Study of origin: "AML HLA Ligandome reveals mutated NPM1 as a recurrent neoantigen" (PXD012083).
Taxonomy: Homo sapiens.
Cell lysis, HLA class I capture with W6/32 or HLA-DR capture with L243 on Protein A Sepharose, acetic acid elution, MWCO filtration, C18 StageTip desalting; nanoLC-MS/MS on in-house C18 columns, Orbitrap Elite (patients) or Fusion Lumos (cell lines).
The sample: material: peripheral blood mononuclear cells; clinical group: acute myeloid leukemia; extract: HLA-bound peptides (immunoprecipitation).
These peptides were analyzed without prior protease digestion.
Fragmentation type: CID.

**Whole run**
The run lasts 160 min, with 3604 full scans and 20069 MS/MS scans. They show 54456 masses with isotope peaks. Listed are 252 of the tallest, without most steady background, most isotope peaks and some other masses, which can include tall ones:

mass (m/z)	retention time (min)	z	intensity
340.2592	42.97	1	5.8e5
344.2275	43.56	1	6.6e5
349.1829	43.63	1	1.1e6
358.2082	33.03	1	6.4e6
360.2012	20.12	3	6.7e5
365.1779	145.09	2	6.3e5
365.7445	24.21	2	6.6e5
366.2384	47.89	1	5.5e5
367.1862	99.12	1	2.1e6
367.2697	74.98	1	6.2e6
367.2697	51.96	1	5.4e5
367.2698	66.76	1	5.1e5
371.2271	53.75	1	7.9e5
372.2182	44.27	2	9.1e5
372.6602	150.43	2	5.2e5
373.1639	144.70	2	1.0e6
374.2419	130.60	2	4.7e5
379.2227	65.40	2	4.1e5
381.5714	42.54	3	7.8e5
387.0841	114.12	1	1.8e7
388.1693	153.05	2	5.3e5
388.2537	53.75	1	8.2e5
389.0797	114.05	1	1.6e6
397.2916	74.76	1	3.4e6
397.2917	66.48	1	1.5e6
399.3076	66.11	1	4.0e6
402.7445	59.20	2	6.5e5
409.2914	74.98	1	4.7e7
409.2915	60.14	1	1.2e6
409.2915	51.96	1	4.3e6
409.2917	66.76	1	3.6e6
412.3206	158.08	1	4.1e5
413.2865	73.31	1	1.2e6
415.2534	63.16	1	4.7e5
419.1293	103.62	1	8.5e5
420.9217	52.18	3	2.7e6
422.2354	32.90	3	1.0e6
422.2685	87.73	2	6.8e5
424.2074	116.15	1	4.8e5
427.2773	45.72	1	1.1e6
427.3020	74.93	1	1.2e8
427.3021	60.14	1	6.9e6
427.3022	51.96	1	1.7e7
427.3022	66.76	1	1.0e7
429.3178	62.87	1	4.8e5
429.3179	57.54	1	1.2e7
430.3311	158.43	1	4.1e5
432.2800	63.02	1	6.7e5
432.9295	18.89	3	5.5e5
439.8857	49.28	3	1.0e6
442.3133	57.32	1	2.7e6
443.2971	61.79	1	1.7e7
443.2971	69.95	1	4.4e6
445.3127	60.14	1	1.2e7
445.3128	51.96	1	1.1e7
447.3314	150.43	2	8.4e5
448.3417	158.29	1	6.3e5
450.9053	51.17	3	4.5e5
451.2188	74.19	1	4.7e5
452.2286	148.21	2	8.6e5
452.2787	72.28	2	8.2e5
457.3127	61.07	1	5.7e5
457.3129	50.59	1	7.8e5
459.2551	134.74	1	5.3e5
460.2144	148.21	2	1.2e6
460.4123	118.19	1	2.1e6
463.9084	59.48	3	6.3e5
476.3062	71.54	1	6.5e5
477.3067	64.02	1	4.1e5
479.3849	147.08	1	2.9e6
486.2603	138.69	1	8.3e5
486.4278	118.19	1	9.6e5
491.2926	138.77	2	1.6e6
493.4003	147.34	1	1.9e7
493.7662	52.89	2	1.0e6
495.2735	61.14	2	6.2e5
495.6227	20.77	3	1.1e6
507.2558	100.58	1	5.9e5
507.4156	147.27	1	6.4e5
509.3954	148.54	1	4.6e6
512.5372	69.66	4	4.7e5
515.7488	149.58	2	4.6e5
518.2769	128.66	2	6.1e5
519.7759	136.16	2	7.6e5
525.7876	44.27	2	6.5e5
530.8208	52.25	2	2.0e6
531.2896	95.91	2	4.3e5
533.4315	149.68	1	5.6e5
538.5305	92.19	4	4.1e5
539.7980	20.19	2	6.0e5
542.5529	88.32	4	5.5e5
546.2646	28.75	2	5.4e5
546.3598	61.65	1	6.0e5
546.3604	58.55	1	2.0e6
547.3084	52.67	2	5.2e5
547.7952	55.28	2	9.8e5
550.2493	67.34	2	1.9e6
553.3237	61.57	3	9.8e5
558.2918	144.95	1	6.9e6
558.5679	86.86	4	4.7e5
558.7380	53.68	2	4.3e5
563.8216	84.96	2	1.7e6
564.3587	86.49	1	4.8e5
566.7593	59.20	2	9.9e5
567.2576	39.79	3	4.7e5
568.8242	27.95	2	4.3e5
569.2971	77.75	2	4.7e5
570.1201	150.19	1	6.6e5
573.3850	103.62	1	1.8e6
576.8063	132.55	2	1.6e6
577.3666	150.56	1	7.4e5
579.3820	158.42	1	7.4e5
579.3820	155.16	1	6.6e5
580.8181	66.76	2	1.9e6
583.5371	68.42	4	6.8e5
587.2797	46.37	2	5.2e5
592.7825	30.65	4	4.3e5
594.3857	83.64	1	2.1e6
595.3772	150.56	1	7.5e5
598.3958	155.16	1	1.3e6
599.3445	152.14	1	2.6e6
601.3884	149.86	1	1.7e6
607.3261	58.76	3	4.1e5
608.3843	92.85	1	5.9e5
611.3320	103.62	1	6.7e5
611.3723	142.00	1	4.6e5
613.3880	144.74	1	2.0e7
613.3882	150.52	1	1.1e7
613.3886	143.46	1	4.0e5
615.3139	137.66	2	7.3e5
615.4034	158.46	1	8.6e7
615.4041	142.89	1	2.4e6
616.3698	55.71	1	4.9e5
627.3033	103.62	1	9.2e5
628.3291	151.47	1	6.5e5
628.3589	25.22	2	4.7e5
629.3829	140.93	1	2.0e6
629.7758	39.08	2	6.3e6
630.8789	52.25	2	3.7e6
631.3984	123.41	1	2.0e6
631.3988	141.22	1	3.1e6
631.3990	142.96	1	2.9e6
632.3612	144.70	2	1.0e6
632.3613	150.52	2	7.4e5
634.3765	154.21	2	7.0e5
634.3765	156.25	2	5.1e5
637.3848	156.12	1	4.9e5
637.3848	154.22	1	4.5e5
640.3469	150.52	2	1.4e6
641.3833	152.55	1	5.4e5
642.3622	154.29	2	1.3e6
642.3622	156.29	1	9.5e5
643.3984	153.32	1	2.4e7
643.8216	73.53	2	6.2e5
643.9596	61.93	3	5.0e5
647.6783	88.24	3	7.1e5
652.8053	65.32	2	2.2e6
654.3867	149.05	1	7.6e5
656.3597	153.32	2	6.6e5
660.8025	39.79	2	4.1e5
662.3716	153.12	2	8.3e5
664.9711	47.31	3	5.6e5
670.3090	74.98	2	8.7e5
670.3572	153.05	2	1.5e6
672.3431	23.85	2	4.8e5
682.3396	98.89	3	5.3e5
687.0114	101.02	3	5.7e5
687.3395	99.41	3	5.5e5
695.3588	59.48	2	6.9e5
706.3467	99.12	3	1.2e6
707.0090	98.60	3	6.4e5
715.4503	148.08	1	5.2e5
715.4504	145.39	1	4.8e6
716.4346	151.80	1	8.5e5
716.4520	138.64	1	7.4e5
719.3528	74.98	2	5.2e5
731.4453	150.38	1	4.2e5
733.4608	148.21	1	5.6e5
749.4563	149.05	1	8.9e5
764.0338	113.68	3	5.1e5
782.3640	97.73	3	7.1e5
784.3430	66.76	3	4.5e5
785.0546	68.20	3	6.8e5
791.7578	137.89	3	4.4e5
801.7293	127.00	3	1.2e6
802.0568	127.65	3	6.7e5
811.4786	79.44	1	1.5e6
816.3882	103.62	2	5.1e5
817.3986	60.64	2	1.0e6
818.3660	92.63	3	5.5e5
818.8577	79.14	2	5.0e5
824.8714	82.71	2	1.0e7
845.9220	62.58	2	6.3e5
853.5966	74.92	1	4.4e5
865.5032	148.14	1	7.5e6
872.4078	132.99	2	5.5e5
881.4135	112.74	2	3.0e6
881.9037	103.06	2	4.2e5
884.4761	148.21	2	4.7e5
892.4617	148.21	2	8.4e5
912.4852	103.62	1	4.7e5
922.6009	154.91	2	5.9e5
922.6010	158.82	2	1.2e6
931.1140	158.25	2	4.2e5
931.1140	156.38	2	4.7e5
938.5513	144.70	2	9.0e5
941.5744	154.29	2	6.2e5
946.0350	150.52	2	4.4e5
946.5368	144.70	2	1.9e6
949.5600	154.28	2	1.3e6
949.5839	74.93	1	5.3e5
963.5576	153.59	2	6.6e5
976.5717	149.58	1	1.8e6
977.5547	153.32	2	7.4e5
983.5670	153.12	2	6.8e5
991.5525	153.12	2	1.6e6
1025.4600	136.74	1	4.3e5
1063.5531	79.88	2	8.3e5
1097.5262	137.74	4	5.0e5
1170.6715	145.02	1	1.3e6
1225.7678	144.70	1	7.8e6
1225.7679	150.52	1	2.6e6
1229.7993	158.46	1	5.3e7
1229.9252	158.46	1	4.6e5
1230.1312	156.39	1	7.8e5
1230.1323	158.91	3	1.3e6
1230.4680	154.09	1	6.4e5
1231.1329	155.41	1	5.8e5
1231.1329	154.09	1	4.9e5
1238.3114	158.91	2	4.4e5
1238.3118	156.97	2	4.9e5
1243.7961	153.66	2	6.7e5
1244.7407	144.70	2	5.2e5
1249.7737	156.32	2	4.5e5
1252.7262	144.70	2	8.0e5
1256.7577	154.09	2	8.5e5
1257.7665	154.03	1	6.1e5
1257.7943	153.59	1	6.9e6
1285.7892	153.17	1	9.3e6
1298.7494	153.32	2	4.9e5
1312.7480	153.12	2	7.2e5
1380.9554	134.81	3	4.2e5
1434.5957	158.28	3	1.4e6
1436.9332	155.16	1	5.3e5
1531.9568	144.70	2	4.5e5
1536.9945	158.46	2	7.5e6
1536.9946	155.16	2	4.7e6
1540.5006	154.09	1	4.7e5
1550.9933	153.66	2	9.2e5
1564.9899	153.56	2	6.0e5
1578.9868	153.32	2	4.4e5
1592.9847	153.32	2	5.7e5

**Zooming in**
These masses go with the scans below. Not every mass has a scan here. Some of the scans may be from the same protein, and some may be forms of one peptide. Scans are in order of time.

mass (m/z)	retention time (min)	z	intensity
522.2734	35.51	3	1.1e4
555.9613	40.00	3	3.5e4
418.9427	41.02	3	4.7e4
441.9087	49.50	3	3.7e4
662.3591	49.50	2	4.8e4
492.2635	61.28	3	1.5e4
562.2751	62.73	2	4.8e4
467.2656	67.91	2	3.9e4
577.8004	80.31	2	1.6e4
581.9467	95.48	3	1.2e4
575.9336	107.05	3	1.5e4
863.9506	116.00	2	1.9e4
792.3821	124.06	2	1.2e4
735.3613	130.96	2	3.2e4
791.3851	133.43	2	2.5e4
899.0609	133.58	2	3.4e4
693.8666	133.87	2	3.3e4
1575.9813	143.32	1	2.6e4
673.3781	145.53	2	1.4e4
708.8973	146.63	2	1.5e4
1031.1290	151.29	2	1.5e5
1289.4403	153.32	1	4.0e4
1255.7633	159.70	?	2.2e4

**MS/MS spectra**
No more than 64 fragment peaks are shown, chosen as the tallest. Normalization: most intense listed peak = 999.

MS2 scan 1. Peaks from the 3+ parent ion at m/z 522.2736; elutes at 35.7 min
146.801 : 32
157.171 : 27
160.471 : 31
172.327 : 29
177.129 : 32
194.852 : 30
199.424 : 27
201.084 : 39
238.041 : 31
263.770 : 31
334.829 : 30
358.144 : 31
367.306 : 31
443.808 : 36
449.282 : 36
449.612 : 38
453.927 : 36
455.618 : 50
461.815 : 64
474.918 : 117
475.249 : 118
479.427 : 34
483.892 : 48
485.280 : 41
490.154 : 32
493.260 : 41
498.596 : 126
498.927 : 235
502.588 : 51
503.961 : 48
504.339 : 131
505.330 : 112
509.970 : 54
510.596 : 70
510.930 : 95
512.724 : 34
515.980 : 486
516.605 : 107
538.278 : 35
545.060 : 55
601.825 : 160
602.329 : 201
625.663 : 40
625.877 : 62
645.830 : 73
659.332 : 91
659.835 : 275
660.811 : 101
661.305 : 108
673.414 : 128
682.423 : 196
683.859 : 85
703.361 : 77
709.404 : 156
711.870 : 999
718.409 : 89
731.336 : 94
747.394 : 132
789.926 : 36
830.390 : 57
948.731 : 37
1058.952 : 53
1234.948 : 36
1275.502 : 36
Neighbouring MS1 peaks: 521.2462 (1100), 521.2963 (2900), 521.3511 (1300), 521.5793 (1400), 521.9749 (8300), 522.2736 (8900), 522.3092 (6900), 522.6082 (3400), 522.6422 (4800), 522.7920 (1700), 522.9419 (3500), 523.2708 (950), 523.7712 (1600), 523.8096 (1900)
Peaks accounted for: none made
Top candidate: no confident match

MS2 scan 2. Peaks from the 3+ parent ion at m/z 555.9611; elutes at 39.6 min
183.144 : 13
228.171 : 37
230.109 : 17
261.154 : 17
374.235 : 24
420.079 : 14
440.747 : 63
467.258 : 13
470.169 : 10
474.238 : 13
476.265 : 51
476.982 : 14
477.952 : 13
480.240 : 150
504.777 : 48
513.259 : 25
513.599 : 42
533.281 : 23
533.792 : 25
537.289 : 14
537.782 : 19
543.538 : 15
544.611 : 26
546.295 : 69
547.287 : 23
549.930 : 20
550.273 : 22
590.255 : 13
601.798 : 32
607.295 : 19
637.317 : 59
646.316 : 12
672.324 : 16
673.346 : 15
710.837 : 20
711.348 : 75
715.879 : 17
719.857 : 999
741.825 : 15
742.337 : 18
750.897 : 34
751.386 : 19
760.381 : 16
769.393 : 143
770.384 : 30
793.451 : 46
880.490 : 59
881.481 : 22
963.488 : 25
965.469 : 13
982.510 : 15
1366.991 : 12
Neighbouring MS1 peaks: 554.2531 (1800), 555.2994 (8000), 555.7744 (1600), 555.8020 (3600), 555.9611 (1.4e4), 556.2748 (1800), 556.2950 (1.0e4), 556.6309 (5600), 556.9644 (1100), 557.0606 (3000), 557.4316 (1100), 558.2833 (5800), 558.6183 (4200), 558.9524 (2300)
Peaks accounted for: 719.857 = y13(2+), 480.240 = y13(3+), 769.393 = y14(2+), 711.348 = y13-17(2+), 228.171 = b2, 750.897 = b14(2+), 513.259 = y14(3+), 550.273 = y10(2+), 607.295 = y11(2+), 672.324 = y6, 760.381 = y14-18(2+)
Top candidate: KVPQNQNGKSKGYAF (90%)

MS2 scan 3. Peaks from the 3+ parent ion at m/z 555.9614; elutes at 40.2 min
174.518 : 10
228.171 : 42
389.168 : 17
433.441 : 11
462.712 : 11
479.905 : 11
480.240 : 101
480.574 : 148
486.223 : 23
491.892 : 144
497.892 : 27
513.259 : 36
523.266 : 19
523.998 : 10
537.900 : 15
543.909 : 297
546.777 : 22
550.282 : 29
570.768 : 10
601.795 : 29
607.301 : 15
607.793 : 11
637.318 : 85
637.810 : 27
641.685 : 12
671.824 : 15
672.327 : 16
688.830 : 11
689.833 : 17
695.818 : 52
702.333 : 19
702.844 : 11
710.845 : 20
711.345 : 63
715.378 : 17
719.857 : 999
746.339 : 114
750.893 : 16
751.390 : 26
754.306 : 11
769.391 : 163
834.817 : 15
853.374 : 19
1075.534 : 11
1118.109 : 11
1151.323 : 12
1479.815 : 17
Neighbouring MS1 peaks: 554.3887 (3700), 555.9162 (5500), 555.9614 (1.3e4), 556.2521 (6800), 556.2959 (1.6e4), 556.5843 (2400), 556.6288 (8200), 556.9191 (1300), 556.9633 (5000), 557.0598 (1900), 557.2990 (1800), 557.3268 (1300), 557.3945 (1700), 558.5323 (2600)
The same precursor as scan 2. Recurring here: scan 2's b14(2+), y6, y10(2+), y11(2+), y13(2+), y13(3+), y14(2+) and y14(3+).
Peaks accounted for: 719.857 = y13(2+), 769.391 = y14(2+), 480.574 = y13(3+) iso1, 480.240 = y13(3+), 711.345 = y13-17(2+), 228.171 = b2, 513.259 = y14(3+), 550.282 = y10(2+), 751.390 = b14(2+) iso1, 710.845 = y13-18(2+), 715.378 = b13(2+), 672.327 = y6, 750.893 = b14(2+), 607.301 = y11(2+)
Top candidate: KVPQNQNGKSKGYAF (99%)

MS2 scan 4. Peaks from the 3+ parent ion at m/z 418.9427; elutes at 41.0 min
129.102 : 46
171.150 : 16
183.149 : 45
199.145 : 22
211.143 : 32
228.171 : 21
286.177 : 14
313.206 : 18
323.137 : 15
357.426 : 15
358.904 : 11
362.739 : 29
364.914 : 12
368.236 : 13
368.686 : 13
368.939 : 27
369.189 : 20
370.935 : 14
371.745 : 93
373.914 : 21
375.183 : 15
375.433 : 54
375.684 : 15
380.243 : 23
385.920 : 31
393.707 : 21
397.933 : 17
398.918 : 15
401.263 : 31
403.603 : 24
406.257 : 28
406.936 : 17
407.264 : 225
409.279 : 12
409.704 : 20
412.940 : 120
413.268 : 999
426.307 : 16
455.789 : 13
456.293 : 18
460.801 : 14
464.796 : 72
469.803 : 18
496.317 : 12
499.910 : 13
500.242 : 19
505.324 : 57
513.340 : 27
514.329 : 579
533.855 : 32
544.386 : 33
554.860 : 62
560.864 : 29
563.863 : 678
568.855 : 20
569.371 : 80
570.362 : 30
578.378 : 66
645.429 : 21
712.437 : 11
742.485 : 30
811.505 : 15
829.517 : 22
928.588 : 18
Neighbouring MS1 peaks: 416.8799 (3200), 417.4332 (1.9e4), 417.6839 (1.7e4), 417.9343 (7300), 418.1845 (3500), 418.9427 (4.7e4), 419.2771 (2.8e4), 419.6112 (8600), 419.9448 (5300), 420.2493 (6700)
Peaks accounted for: 413.268 = prec-17(3+), 563.863 = y11(2+), 514.329 = y10(2+), 412.940 = prec-18(3+), 371.745 = y7(2+), 569.371 = b11(2+), 464.796 = y9(2+), 554.860 = y11-18(2+), 505.324 = y10-18(2+), 544.386 = y5, 211.143 = b2-17, 533.855 = b10(2+), 742.485 = y7, 362.739 = y7-18(2+), 560.864 = b11-17(2+), 406.257 = y8-18(2+), 513.340 = b5, 199.145 = VV internal, 829.517 = y8, 228.171 = b2, 645.429 = y6, 928.588 = y9, 171.150 = VV-28 internal, 426.307 = b4, 811.505 = y8-18, 286.177 = VVS internal, 455.789 = y9-18(2+), 409.279 = b4-17, 496.317 = b5-17
Top candidate: KVVVSPTKKVAV (99%)

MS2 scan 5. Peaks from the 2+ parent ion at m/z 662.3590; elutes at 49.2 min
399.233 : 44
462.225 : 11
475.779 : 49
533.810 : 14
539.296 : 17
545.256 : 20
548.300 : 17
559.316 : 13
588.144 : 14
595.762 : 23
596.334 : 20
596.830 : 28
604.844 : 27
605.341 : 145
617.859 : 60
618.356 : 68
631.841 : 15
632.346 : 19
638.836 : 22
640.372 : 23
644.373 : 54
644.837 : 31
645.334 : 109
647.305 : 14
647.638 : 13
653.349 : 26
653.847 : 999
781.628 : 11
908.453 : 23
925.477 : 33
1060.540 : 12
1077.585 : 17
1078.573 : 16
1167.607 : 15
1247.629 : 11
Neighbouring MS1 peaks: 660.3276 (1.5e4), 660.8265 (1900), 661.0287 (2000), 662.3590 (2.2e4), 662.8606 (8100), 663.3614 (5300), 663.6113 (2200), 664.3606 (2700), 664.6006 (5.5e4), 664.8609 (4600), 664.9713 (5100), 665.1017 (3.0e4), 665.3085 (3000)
Peaks accounted for: 653.847 = prec-17(2+), 475.779 = b8(2+), 399.233 = b3, 925.477 = y9, 653.349 = prec-18(2+), 640.372 = b5, 908.453 = y9-17, 596.334 = b11(2+), 539.296 = b10-17(2+), 1077.585 = b10-17, 1167.607 = y11
Top candidate: RLELQGPRGSPN (90%)

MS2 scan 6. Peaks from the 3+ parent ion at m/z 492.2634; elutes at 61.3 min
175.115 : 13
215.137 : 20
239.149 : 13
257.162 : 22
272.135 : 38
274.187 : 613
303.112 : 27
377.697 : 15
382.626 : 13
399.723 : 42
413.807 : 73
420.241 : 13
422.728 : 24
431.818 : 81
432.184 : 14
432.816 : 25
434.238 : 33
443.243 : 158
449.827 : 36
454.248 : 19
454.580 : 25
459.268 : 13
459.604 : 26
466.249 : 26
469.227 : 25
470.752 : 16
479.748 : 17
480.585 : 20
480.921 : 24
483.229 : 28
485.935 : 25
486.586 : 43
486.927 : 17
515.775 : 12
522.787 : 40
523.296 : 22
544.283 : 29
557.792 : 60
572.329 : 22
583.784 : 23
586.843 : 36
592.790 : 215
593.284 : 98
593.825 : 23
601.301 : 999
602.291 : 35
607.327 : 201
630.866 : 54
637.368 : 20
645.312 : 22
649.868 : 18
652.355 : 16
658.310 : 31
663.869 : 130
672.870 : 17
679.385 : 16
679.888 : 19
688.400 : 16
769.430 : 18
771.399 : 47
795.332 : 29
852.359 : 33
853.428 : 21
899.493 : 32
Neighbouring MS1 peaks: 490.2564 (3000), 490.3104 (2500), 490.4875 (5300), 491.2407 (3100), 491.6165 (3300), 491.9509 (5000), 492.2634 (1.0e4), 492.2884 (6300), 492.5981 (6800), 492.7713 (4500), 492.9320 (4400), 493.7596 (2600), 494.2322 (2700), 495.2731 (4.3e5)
Peaks accounted for: 601.301 = b11(2+), 274.187 = y2, 592.790 = b11-17(2+), 486.586 = prec-17(3+), 522.787 = y9(2+), 586.843 = y10(2+), 544.283 = b5, 303.112 = b3, 466.249 = y8(2+), 454.580 = y12(3+) iso1, 422.728 = b8(2+), 257.162 = y2-17, 454.248 = y12(3+), 769.430 = y6-18, 652.355 = y11(2+)
Top candidate: NGMKLSGREIDVR (99%)

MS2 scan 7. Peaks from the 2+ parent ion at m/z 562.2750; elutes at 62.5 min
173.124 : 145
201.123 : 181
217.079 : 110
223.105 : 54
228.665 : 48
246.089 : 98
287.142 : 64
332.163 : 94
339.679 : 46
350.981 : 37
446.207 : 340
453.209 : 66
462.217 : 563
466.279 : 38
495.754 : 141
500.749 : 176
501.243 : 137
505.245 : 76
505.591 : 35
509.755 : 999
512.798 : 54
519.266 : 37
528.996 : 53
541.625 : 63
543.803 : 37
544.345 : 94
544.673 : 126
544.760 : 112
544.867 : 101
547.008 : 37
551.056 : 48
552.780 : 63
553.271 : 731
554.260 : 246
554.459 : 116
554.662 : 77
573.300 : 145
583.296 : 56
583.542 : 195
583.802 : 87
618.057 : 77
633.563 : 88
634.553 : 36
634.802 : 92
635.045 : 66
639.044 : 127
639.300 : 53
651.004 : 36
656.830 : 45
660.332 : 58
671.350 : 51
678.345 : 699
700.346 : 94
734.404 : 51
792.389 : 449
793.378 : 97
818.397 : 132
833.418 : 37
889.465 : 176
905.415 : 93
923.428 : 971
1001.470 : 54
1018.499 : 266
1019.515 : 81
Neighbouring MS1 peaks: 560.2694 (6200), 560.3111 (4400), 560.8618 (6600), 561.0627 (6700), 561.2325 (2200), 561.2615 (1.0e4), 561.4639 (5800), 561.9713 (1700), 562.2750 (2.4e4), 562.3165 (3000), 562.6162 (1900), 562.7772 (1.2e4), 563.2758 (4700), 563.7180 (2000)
Peaks accounted for: 509.755 = b9(2+), 923.428 = y8, 553.271 = prec-18(2+), 678.345 = y6, 462.217 = y8(2+), 792.389 = y7, 446.207 = b4, 1018.499 = b9, 201.123 = b2, 889.465 = b8, 500.749 = b9-18(2+), 573.300 = PKFAE internal, 501.243 = b9-17(2+), 217.079 = y2-18, 246.089 = MN internal, 332.163 = b3, 905.415 = y8-18, 453.209 = y8-18(2+), 660.332 = y6-18, 1001.470 = b9-17, 671.350 = b6, 339.679 = y6(2+)
Top candidate: TVMNPKFAES (99%)

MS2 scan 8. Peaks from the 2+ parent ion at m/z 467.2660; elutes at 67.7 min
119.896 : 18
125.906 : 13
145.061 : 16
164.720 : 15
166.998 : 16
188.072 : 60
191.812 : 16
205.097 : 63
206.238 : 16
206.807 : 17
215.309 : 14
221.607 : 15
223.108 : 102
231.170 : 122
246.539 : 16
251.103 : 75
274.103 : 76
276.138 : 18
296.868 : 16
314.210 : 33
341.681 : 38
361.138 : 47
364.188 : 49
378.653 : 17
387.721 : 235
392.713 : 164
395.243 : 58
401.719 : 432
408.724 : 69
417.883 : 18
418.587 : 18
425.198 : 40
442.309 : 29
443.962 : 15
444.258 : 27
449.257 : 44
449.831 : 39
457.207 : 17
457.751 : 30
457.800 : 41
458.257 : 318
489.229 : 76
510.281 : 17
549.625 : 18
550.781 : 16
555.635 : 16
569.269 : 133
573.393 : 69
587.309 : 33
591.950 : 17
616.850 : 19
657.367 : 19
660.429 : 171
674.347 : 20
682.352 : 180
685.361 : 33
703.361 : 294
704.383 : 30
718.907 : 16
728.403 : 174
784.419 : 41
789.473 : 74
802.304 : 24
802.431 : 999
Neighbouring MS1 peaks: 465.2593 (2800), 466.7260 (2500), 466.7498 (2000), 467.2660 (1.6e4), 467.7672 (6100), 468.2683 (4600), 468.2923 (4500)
Peaks accounted for: 802.431 = b8, 401.719 = b8(2+), 458.257 = prec-18(2+), 703.361 = b7, 660.429 = y6, 392.713 = b8-18(2+), 231.170 = y2, 274.103 = b3, 489.229 = b5, 789.473 = y7, 573.393 = y5, 395.243 = y7(2+), 361.138 = b4, 784.419 = b8-18, 314.210 = TLV internal, 145.061 = b2
Top candidate: SGESKTLVL (99%)

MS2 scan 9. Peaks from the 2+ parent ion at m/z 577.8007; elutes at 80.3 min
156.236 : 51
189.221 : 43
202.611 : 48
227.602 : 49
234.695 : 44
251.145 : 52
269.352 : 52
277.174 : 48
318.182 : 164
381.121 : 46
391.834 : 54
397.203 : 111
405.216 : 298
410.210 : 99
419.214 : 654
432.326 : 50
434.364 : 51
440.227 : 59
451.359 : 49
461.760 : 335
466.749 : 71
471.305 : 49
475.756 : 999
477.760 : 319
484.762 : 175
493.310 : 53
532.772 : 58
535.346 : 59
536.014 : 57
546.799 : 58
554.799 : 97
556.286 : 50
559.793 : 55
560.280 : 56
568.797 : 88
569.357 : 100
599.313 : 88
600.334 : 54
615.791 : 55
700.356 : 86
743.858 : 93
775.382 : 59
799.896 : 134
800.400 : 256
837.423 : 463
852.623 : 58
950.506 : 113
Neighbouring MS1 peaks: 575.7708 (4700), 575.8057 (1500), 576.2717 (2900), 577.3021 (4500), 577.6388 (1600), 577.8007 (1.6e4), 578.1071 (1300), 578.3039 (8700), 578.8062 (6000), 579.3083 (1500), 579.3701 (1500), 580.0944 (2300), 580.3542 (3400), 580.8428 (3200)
Peaks accounted for: 475.756 = b8(2+), 419.214 = b7(2+), 837.423 = b7, 477.760 = y7(2+), 318.182 = y2, 950.506 = b8, 410.210 = b7-18(2+), 568.797 = prec-18(2+), 599.313 = b5, 700.356 = b6, 466.749 = b8-18(2+), 556.286 = y4
Top candidate: AEIRETHLW (80%) / none of these (20%)

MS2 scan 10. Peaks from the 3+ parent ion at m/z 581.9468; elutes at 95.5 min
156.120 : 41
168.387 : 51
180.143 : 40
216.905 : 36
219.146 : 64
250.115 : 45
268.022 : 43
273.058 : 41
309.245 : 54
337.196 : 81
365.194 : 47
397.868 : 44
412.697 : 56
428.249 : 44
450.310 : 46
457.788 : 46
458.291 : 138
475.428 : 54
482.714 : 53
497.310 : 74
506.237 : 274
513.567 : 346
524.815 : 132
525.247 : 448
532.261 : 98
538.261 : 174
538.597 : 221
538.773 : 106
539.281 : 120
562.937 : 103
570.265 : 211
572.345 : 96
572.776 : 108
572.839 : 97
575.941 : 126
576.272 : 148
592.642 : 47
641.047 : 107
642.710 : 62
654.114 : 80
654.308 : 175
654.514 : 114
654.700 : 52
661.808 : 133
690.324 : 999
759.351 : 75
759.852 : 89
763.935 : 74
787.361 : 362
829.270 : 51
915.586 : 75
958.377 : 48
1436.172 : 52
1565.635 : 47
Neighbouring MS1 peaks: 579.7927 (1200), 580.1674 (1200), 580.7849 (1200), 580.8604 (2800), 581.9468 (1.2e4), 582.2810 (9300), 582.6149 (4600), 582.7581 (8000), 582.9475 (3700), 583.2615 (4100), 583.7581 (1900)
Peaks accounted for: 690.324 = y12(2+), 525.247 = b11-18(2+), 787.361 = y14(2+), 506.237 = y13(3+), 576.272 = prec-17(3+), 661.808 = y11(2+), 575.941 = prec-18(3+), 538.773 = y9(2+), 562.937 = y15(3+), 337.196 = a4, 412.697 = b8(2+), 365.194 = b4
Top candidate: GLGHGMDRVGSEIERM (90%)

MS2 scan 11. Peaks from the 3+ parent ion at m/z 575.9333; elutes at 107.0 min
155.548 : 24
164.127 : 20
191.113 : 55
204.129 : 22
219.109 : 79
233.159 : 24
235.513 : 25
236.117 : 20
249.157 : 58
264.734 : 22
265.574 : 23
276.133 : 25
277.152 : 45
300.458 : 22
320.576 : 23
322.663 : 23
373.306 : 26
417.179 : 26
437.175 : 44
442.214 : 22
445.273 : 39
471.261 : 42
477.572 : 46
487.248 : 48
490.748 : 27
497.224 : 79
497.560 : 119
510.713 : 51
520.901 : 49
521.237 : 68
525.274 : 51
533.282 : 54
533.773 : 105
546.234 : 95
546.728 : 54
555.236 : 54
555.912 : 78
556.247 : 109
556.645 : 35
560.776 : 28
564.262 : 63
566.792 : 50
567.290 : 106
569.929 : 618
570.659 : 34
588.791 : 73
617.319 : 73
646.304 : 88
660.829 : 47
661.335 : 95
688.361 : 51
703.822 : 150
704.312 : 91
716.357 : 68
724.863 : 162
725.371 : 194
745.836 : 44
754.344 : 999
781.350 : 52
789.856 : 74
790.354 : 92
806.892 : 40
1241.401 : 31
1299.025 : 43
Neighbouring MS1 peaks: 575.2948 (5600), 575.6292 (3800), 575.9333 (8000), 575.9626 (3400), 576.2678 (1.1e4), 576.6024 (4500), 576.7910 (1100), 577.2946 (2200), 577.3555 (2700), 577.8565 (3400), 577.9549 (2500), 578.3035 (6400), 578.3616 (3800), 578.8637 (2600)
Peaks accounted for: 754.344 = y15(2+), 569.929 = prec-18(3+), 703.822 = y14(2+), 546.234 = b10-18(2+), 790.354 = b15(2+), 646.304 = y13(2+), 219.109 = b2, 789.856 = y16(2+), 617.319 = y7, 588.791 = y12(2+), 555.236 = b10(2+), 781.350 = b15-18(2+), 510.713 = b9-18(2+), 688.361 = y8, 437.175 = b8-18(2+), 745.836 = y15-17(2+), 445.273 = y5, 417.179 = b4-18, 276.133 = FAG internal
Top candidate: FATDDGFHFAGDGKLGA (99%)

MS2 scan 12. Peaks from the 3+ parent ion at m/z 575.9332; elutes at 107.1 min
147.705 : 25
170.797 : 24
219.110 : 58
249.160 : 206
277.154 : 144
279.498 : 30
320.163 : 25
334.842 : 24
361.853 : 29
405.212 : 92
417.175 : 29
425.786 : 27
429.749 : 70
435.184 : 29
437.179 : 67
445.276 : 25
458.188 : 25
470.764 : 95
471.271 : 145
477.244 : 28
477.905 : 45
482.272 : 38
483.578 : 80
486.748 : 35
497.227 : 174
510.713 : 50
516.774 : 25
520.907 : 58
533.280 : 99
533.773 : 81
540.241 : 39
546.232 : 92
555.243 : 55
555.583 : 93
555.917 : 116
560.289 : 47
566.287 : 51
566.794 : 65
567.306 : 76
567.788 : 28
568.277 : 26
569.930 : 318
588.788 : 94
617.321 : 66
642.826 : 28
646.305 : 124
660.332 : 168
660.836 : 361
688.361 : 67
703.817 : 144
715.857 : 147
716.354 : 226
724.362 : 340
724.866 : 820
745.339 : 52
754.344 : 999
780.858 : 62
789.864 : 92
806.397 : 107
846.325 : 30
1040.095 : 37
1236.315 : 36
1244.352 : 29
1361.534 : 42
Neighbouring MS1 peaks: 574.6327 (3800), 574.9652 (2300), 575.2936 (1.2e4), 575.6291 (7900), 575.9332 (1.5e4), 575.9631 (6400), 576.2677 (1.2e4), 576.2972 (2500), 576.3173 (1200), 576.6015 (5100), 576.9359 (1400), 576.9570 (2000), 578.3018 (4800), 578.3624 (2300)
The same precursor as scan 11 and at about the same time. Shared peaks include scan 11's y5, y7, y8, y12(2+), y13(2+), y14(2+), y15(2+) and y16(2+).
Peaks accounted for: 754.344 = y15(2+), 569.930 = prec-18(3+), 703.817 = y14(2+), 646.305 = y13(2+), 588.788 = y12(2+), 546.232 = b10-18(2+), 789.864 = y16(2+), 437.179 = b8-18(2+), 688.361 = y8, 617.321 = y7, 780.858 = y16-18(2+), 219.110 = b2, 555.243 = b10(2+), 745.339 = y15-18(2+), 510.713 = b9-18(2+), 560.289 = y11(2+), 486.748 = y10(2+), 435.184 = b4, 417.175 = b4-18, 445.276 = y5, 320.163 = b3
Top candidate: FATDDGFHFAGDGKLGA (99%)

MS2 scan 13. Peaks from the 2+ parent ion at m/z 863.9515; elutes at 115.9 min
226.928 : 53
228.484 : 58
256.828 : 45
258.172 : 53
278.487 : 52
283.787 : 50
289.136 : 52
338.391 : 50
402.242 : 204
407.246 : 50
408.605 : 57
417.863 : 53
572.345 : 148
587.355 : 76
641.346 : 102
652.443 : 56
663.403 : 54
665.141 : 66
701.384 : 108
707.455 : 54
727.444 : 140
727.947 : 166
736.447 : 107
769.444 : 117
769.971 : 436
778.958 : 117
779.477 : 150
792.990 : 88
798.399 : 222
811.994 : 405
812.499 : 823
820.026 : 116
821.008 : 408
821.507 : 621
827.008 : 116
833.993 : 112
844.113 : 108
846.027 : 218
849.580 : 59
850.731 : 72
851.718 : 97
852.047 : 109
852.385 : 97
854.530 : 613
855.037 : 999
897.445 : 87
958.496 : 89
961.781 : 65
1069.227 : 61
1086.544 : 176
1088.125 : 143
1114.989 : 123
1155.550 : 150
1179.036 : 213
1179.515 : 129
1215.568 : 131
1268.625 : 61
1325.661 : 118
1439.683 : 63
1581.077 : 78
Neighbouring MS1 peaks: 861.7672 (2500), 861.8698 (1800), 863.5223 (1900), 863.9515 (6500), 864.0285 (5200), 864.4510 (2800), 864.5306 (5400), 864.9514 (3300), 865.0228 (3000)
Peaks accounted for: 798.399 = b14(2+), 402.242 = y3, 1086.544 = y9, 1155.550 = b10, 572.345 = y5, 1215.568 = y10, 1325.661 = b12, 701.384 = y6, 641.346 = b6, 958.496 = y8, 897.445 = b8, 1439.683 = b13
Top candidate: VLDALEQQEEGINRL (90%)

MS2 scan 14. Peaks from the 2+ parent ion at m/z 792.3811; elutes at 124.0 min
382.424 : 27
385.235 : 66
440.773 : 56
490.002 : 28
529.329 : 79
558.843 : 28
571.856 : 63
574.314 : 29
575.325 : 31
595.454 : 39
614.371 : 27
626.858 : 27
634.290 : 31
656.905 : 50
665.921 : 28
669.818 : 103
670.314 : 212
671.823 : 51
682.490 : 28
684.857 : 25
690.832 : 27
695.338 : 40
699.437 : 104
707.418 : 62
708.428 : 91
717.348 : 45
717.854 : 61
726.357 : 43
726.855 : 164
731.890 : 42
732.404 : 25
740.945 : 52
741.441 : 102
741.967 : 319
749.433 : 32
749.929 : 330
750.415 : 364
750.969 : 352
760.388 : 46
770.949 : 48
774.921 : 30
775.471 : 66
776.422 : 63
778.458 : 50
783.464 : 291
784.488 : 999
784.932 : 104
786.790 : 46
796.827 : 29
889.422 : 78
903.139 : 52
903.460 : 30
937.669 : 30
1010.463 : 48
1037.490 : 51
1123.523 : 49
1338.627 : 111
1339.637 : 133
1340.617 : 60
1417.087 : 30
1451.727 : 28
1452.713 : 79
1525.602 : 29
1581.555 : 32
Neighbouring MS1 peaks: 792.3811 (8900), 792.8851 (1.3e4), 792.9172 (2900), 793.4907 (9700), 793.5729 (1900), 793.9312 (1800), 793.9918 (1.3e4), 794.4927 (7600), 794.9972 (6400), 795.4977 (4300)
Peaks accounted for: 1339.637 = b12 iso1, 1338.627 = b12, 669.818 = b12(2+), 889.422 = y8, 717.854 = b13-17(2+), 1123.523 = y10, 1010.463 = b9, 760.388 = y7, 717.348 = b13-18(2+), 726.357 = b13(2+), 695.338 = b6, 634.290 = b11(2+), 574.314 = y5, 1451.727 = b13
Top candidate: IEFASFEDAKEALN (90%)

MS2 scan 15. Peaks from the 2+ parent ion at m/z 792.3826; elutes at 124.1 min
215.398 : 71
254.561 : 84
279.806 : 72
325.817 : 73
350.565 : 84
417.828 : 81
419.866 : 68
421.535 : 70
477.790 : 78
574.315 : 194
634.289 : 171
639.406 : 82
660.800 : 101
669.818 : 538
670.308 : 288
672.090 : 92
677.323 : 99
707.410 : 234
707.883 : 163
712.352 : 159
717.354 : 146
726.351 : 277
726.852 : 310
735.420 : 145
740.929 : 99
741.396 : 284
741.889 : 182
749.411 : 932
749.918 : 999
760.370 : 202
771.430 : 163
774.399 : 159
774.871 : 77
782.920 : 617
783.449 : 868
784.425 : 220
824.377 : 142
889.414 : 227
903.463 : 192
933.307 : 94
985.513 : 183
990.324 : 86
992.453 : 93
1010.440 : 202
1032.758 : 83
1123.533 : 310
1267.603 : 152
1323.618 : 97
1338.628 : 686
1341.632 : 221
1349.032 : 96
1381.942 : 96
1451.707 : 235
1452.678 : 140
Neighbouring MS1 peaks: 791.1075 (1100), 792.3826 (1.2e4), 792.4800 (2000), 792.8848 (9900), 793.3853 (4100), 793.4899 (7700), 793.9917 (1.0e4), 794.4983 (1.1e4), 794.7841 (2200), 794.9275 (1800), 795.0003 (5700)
The same precursor as scan 14 and at about the same time. Recurring here: that scan's b12, b12(2+), b13, b13(2+), y5, y7, y8 and y10.
Peaks accounted for: 1338.628 = b12, 669.818 = b12(2+), 1123.533 = y10, 726.852 = b13(2+) iso1, 726.351 = b13(2+), 1451.707 = b13, 889.414 = y8, 1341.632 = y12, 1010.440 = b9, 760.370 = y7, 574.315 = y5, 634.289 = b11(2+), 1267.603 = b11, 717.354 = b13-18(2+), 824.377 = b7, 1452.678 = y13-18, 660.800 = b12-18(2+), 677.323 = b6-18, 1323.618 = y12-18, 992.453 = b9-18
Top candidate: IEFASFEDAKEALN (99%)

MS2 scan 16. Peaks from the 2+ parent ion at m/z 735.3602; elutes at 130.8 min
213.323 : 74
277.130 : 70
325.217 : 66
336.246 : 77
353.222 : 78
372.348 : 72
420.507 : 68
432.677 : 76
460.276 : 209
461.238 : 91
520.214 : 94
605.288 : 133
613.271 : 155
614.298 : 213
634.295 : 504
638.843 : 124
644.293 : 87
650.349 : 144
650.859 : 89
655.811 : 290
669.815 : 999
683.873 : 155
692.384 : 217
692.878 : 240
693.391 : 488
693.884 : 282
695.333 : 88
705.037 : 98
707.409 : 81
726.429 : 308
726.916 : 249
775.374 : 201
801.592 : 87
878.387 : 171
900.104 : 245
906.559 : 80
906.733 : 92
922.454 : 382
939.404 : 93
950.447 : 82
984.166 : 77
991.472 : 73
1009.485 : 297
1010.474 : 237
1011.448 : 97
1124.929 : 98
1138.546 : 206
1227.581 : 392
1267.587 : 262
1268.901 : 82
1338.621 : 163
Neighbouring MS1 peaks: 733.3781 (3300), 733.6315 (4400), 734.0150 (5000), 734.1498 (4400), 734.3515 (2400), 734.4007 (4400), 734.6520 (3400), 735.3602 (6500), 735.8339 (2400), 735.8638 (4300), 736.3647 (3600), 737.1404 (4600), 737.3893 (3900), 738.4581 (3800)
Relative to scan 14, the neutral mass is about 114.04 Da lighter. The peaks in common include scan 14's b6, b11(2+), b12 and b12(2+). Moved by the same mass: scan 14's y5 to 460.276 (y4 here), y8 to 775.374 (y7 here), y10 to 1009.485 (y9 here).
Peaks accounted for: 669.815 = b12(2+), 634.295 = b11(2+), 1227.581 = y11, 922.454 = y8, 1009.485 = y9, 1267.587 = b11, 614.298 = y11(2+), 460.276 = y4, 1138.546 = b10, 775.374 = y7, 1338.621 = b12, 605.288 = y11-18(2+), 939.404 = b8, 461.238 = b4, 695.333 = b6, 991.472 = y9-18
Top candidate: IEFASFEDAKEAL (99%)

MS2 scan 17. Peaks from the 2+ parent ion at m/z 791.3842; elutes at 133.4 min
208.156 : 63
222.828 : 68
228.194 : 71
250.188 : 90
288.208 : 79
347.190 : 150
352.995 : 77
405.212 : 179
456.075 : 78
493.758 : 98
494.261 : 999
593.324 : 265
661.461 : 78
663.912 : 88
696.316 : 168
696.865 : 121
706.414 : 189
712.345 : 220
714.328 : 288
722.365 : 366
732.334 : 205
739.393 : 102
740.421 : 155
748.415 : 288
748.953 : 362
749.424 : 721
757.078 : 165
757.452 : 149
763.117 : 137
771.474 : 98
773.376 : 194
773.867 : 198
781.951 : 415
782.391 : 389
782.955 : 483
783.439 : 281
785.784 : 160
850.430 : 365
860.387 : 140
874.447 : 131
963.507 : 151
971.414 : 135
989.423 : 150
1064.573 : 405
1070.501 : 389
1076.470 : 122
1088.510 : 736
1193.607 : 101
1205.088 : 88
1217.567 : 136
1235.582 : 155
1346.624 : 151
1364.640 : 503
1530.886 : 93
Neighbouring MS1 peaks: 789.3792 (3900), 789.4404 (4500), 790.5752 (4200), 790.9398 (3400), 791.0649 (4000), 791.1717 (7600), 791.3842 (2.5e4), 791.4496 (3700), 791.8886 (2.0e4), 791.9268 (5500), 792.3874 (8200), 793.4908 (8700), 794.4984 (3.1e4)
Peaks accounted for: 494.261 = y4, 1088.510 = b10, 1364.640 = b12, 1064.573 = y9, 782.391 = prec-18(2+), 1070.501 = b10-18, 722.365 = y6, 850.430 = y7, 714.328 = b7-18, 593.324 = y5, 712.345 = y12(2+), 732.334 = b7, 405.212 = FEK internal, 1235.582 = b11, 963.507 = y8, 1346.624 = b12-18, 347.190 = y3, 989.423 = b9, 860.387 = b8, 1217.567 = b11-18, 971.414 = b9-18, 1193.607 = y10
Top candidate: SATEETLQEVFEKA (99%)

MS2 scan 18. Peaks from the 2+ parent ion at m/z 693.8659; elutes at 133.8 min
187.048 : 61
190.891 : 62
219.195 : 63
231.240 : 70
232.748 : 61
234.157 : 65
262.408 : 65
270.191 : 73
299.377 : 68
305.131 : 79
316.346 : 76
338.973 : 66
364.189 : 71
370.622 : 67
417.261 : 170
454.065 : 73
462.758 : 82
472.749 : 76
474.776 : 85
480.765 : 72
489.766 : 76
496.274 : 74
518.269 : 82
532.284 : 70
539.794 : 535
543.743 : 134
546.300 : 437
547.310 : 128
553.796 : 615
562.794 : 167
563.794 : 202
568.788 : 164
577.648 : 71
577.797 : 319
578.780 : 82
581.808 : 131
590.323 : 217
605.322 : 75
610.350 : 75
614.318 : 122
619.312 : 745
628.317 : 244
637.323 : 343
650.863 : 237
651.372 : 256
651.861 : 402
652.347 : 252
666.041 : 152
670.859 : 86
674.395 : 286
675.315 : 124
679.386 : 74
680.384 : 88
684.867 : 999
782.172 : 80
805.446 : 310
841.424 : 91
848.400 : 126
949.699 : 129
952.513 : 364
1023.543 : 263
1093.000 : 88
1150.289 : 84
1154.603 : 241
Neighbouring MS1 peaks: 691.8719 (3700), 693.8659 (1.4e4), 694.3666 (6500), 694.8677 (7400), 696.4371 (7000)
Peaks accounted for: 684.867 = prec-18(2+), 619.312 = b10-18(2+), 546.300 = b4, 952.513 = b7, 577.797 = b9(2+), 805.446 = b6, 674.395 = b5, 1023.543 = b8, 628.317 = b10(2+), 1154.603 = b9, 417.261 = b3, 568.788 = b9-18(2+), 841.424 = y7, 270.191 = b2, 364.189 = y3
Top candidate: RIFEKMFAMTL (99%)

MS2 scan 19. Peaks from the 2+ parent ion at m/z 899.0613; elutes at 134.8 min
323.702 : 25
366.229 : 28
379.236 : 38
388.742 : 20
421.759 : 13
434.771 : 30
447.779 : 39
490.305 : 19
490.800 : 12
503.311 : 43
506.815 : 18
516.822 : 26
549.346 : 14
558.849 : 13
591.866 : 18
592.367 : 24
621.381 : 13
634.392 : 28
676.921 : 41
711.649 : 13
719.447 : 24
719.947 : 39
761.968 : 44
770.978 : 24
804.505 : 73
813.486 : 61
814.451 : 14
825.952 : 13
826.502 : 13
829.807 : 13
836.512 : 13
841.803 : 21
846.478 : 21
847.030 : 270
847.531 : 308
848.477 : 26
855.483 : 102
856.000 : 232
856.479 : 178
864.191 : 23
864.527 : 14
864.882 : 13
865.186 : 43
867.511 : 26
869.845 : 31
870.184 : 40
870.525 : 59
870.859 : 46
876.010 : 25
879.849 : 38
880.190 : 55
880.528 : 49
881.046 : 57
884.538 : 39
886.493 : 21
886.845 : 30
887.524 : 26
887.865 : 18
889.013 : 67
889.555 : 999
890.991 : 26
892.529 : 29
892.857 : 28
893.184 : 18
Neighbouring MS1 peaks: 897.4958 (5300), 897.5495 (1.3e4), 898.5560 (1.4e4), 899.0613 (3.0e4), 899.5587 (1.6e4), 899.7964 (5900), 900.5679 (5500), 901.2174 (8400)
Peaks accounted for: none made
Top candidate: unknown

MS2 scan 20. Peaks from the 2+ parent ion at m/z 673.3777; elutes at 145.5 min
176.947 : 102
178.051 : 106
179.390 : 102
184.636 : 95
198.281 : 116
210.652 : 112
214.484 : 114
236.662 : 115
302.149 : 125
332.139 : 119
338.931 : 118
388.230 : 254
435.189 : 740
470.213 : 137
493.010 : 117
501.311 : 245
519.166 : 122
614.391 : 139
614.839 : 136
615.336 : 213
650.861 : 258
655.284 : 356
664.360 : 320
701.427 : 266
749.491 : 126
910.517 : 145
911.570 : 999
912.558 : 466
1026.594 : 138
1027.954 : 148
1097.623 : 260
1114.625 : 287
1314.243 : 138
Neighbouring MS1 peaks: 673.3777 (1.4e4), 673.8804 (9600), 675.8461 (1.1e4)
Peaks accounted for: 911.570 = y8, 435.189 = b4, 664.360 = prec-18(2+), 1114.625 = b10, 701.427 = y6, 1097.623 = y10, 388.230 = y3, 501.311 = y4, 614.391 = y5, 1026.594 = y9, 614.839 = b11(2+), 302.149 = b3-18
Top candidate: FTADPLSLLRNV (99%)

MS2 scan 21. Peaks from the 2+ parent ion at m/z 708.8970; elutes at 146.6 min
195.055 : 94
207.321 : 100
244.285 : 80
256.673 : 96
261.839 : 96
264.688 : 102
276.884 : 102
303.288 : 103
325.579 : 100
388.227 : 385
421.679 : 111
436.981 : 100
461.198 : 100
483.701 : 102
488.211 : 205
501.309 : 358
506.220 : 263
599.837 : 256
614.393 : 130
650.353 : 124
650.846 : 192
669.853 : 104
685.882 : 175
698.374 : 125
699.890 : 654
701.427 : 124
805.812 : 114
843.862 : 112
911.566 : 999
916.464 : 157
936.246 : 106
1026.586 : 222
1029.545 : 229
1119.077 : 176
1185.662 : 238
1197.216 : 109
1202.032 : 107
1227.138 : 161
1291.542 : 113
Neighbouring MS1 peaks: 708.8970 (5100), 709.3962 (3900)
Against scan 20, the neutral mass is about 71.04 Da heavier. Recurring here: that scan's y3, y4, y5, y6, y8 and y9. Moved by the same mass, divided by the ion's charge: scan 20's b4 to 506.220 (b5 here), b10 to 1185.662 (b11 here), b11(2+) to 650.353 (b12(2+) here).
Peaks accounted for: 911.566 = y8, 699.890 = prec-18(2+), 388.227 = y3, 501.309 = y4, 506.220 = b5, 599.837 = y11(2+), 1185.662 = b11, 1029.545 = b10, 1026.586 = y9, 488.211 = b5-18, 916.464 = b9, 614.393 = y5, 650.353 = b12(2+), 701.427 = y6
Top candidate: AFTADPLSLLRNV (99%)

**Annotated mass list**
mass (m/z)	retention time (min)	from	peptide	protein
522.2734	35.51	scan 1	no label	-
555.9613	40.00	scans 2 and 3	KVPQNQNGKSKGYAF	NCL
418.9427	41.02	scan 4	KVVVSPTKKVAV	NCL
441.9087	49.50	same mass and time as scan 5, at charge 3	RLELQGPRGSPN	NCL
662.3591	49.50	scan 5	RLELQGPRGSPN	NCL
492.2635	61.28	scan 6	NGMKLSGREIDVR	HNRNPM
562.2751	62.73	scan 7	TVMNPKFAES	ITGB2
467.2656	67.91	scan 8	SGESKTLVL	NCL
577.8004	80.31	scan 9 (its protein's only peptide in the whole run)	AEIRETHLW (uncertain)	DNM1L, if the peptide is right (rests on one peptide)
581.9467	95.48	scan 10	GLGHGMDRVGSEIERM	HNRNPM
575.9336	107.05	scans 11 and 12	FATDDGFHFAGDGKLGA	ITGB2
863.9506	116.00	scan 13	VLDALEQQEEGINRL	ARL6IP5
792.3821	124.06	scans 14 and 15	IEFASFEDAKEALN	NCL
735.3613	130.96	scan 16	IEFASFEDAKEAL	NCL
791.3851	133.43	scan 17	SATEETLQEVFEKA	NCL
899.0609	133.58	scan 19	no label	-
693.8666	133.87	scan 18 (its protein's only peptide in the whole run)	RIFEKMFAMTL	NCKAP1L (rests on one peptide)
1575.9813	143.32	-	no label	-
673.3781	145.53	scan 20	FTADPLSLLRNV	ARAP1
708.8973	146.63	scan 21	AFTADPLSLLRNV	ARAP1
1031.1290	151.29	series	probably a PEG-type polymer or detergent, one of a series 44.026 Da apart in neutral mass	-
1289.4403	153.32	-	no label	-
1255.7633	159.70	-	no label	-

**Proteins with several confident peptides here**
- Scans 2, 3, 4, 5, 8, 14, 15, 16 and 17: 7 peptides of Nucleolin (NCL, P19338). These scans cover residues 63-74, 482-490, 496-509, 513-541 and 554-565 of its 710 residues.
- Scans 6 and 10: 2 peptides of Heterogeneous nuclear ribonucleoprotein M (HNRNPM, P52272). These scans cover residues 422-437 and 713-725 of its 730 residues.
- Scans 7, 11 and 12: 2 peptides of Integrin beta-2 (ITGB2, P05107). These scans cover residues 261-277 and 760-769 of its 769 residues.
- Scans 20 and 21: 2 peptides of Arf-GAP with Rho-GAP domain, ANK repeat and PH domain-containing protein 1 (ARAP1, Q96P48). These scans cover residues 1438-1450 of its 1450 residues.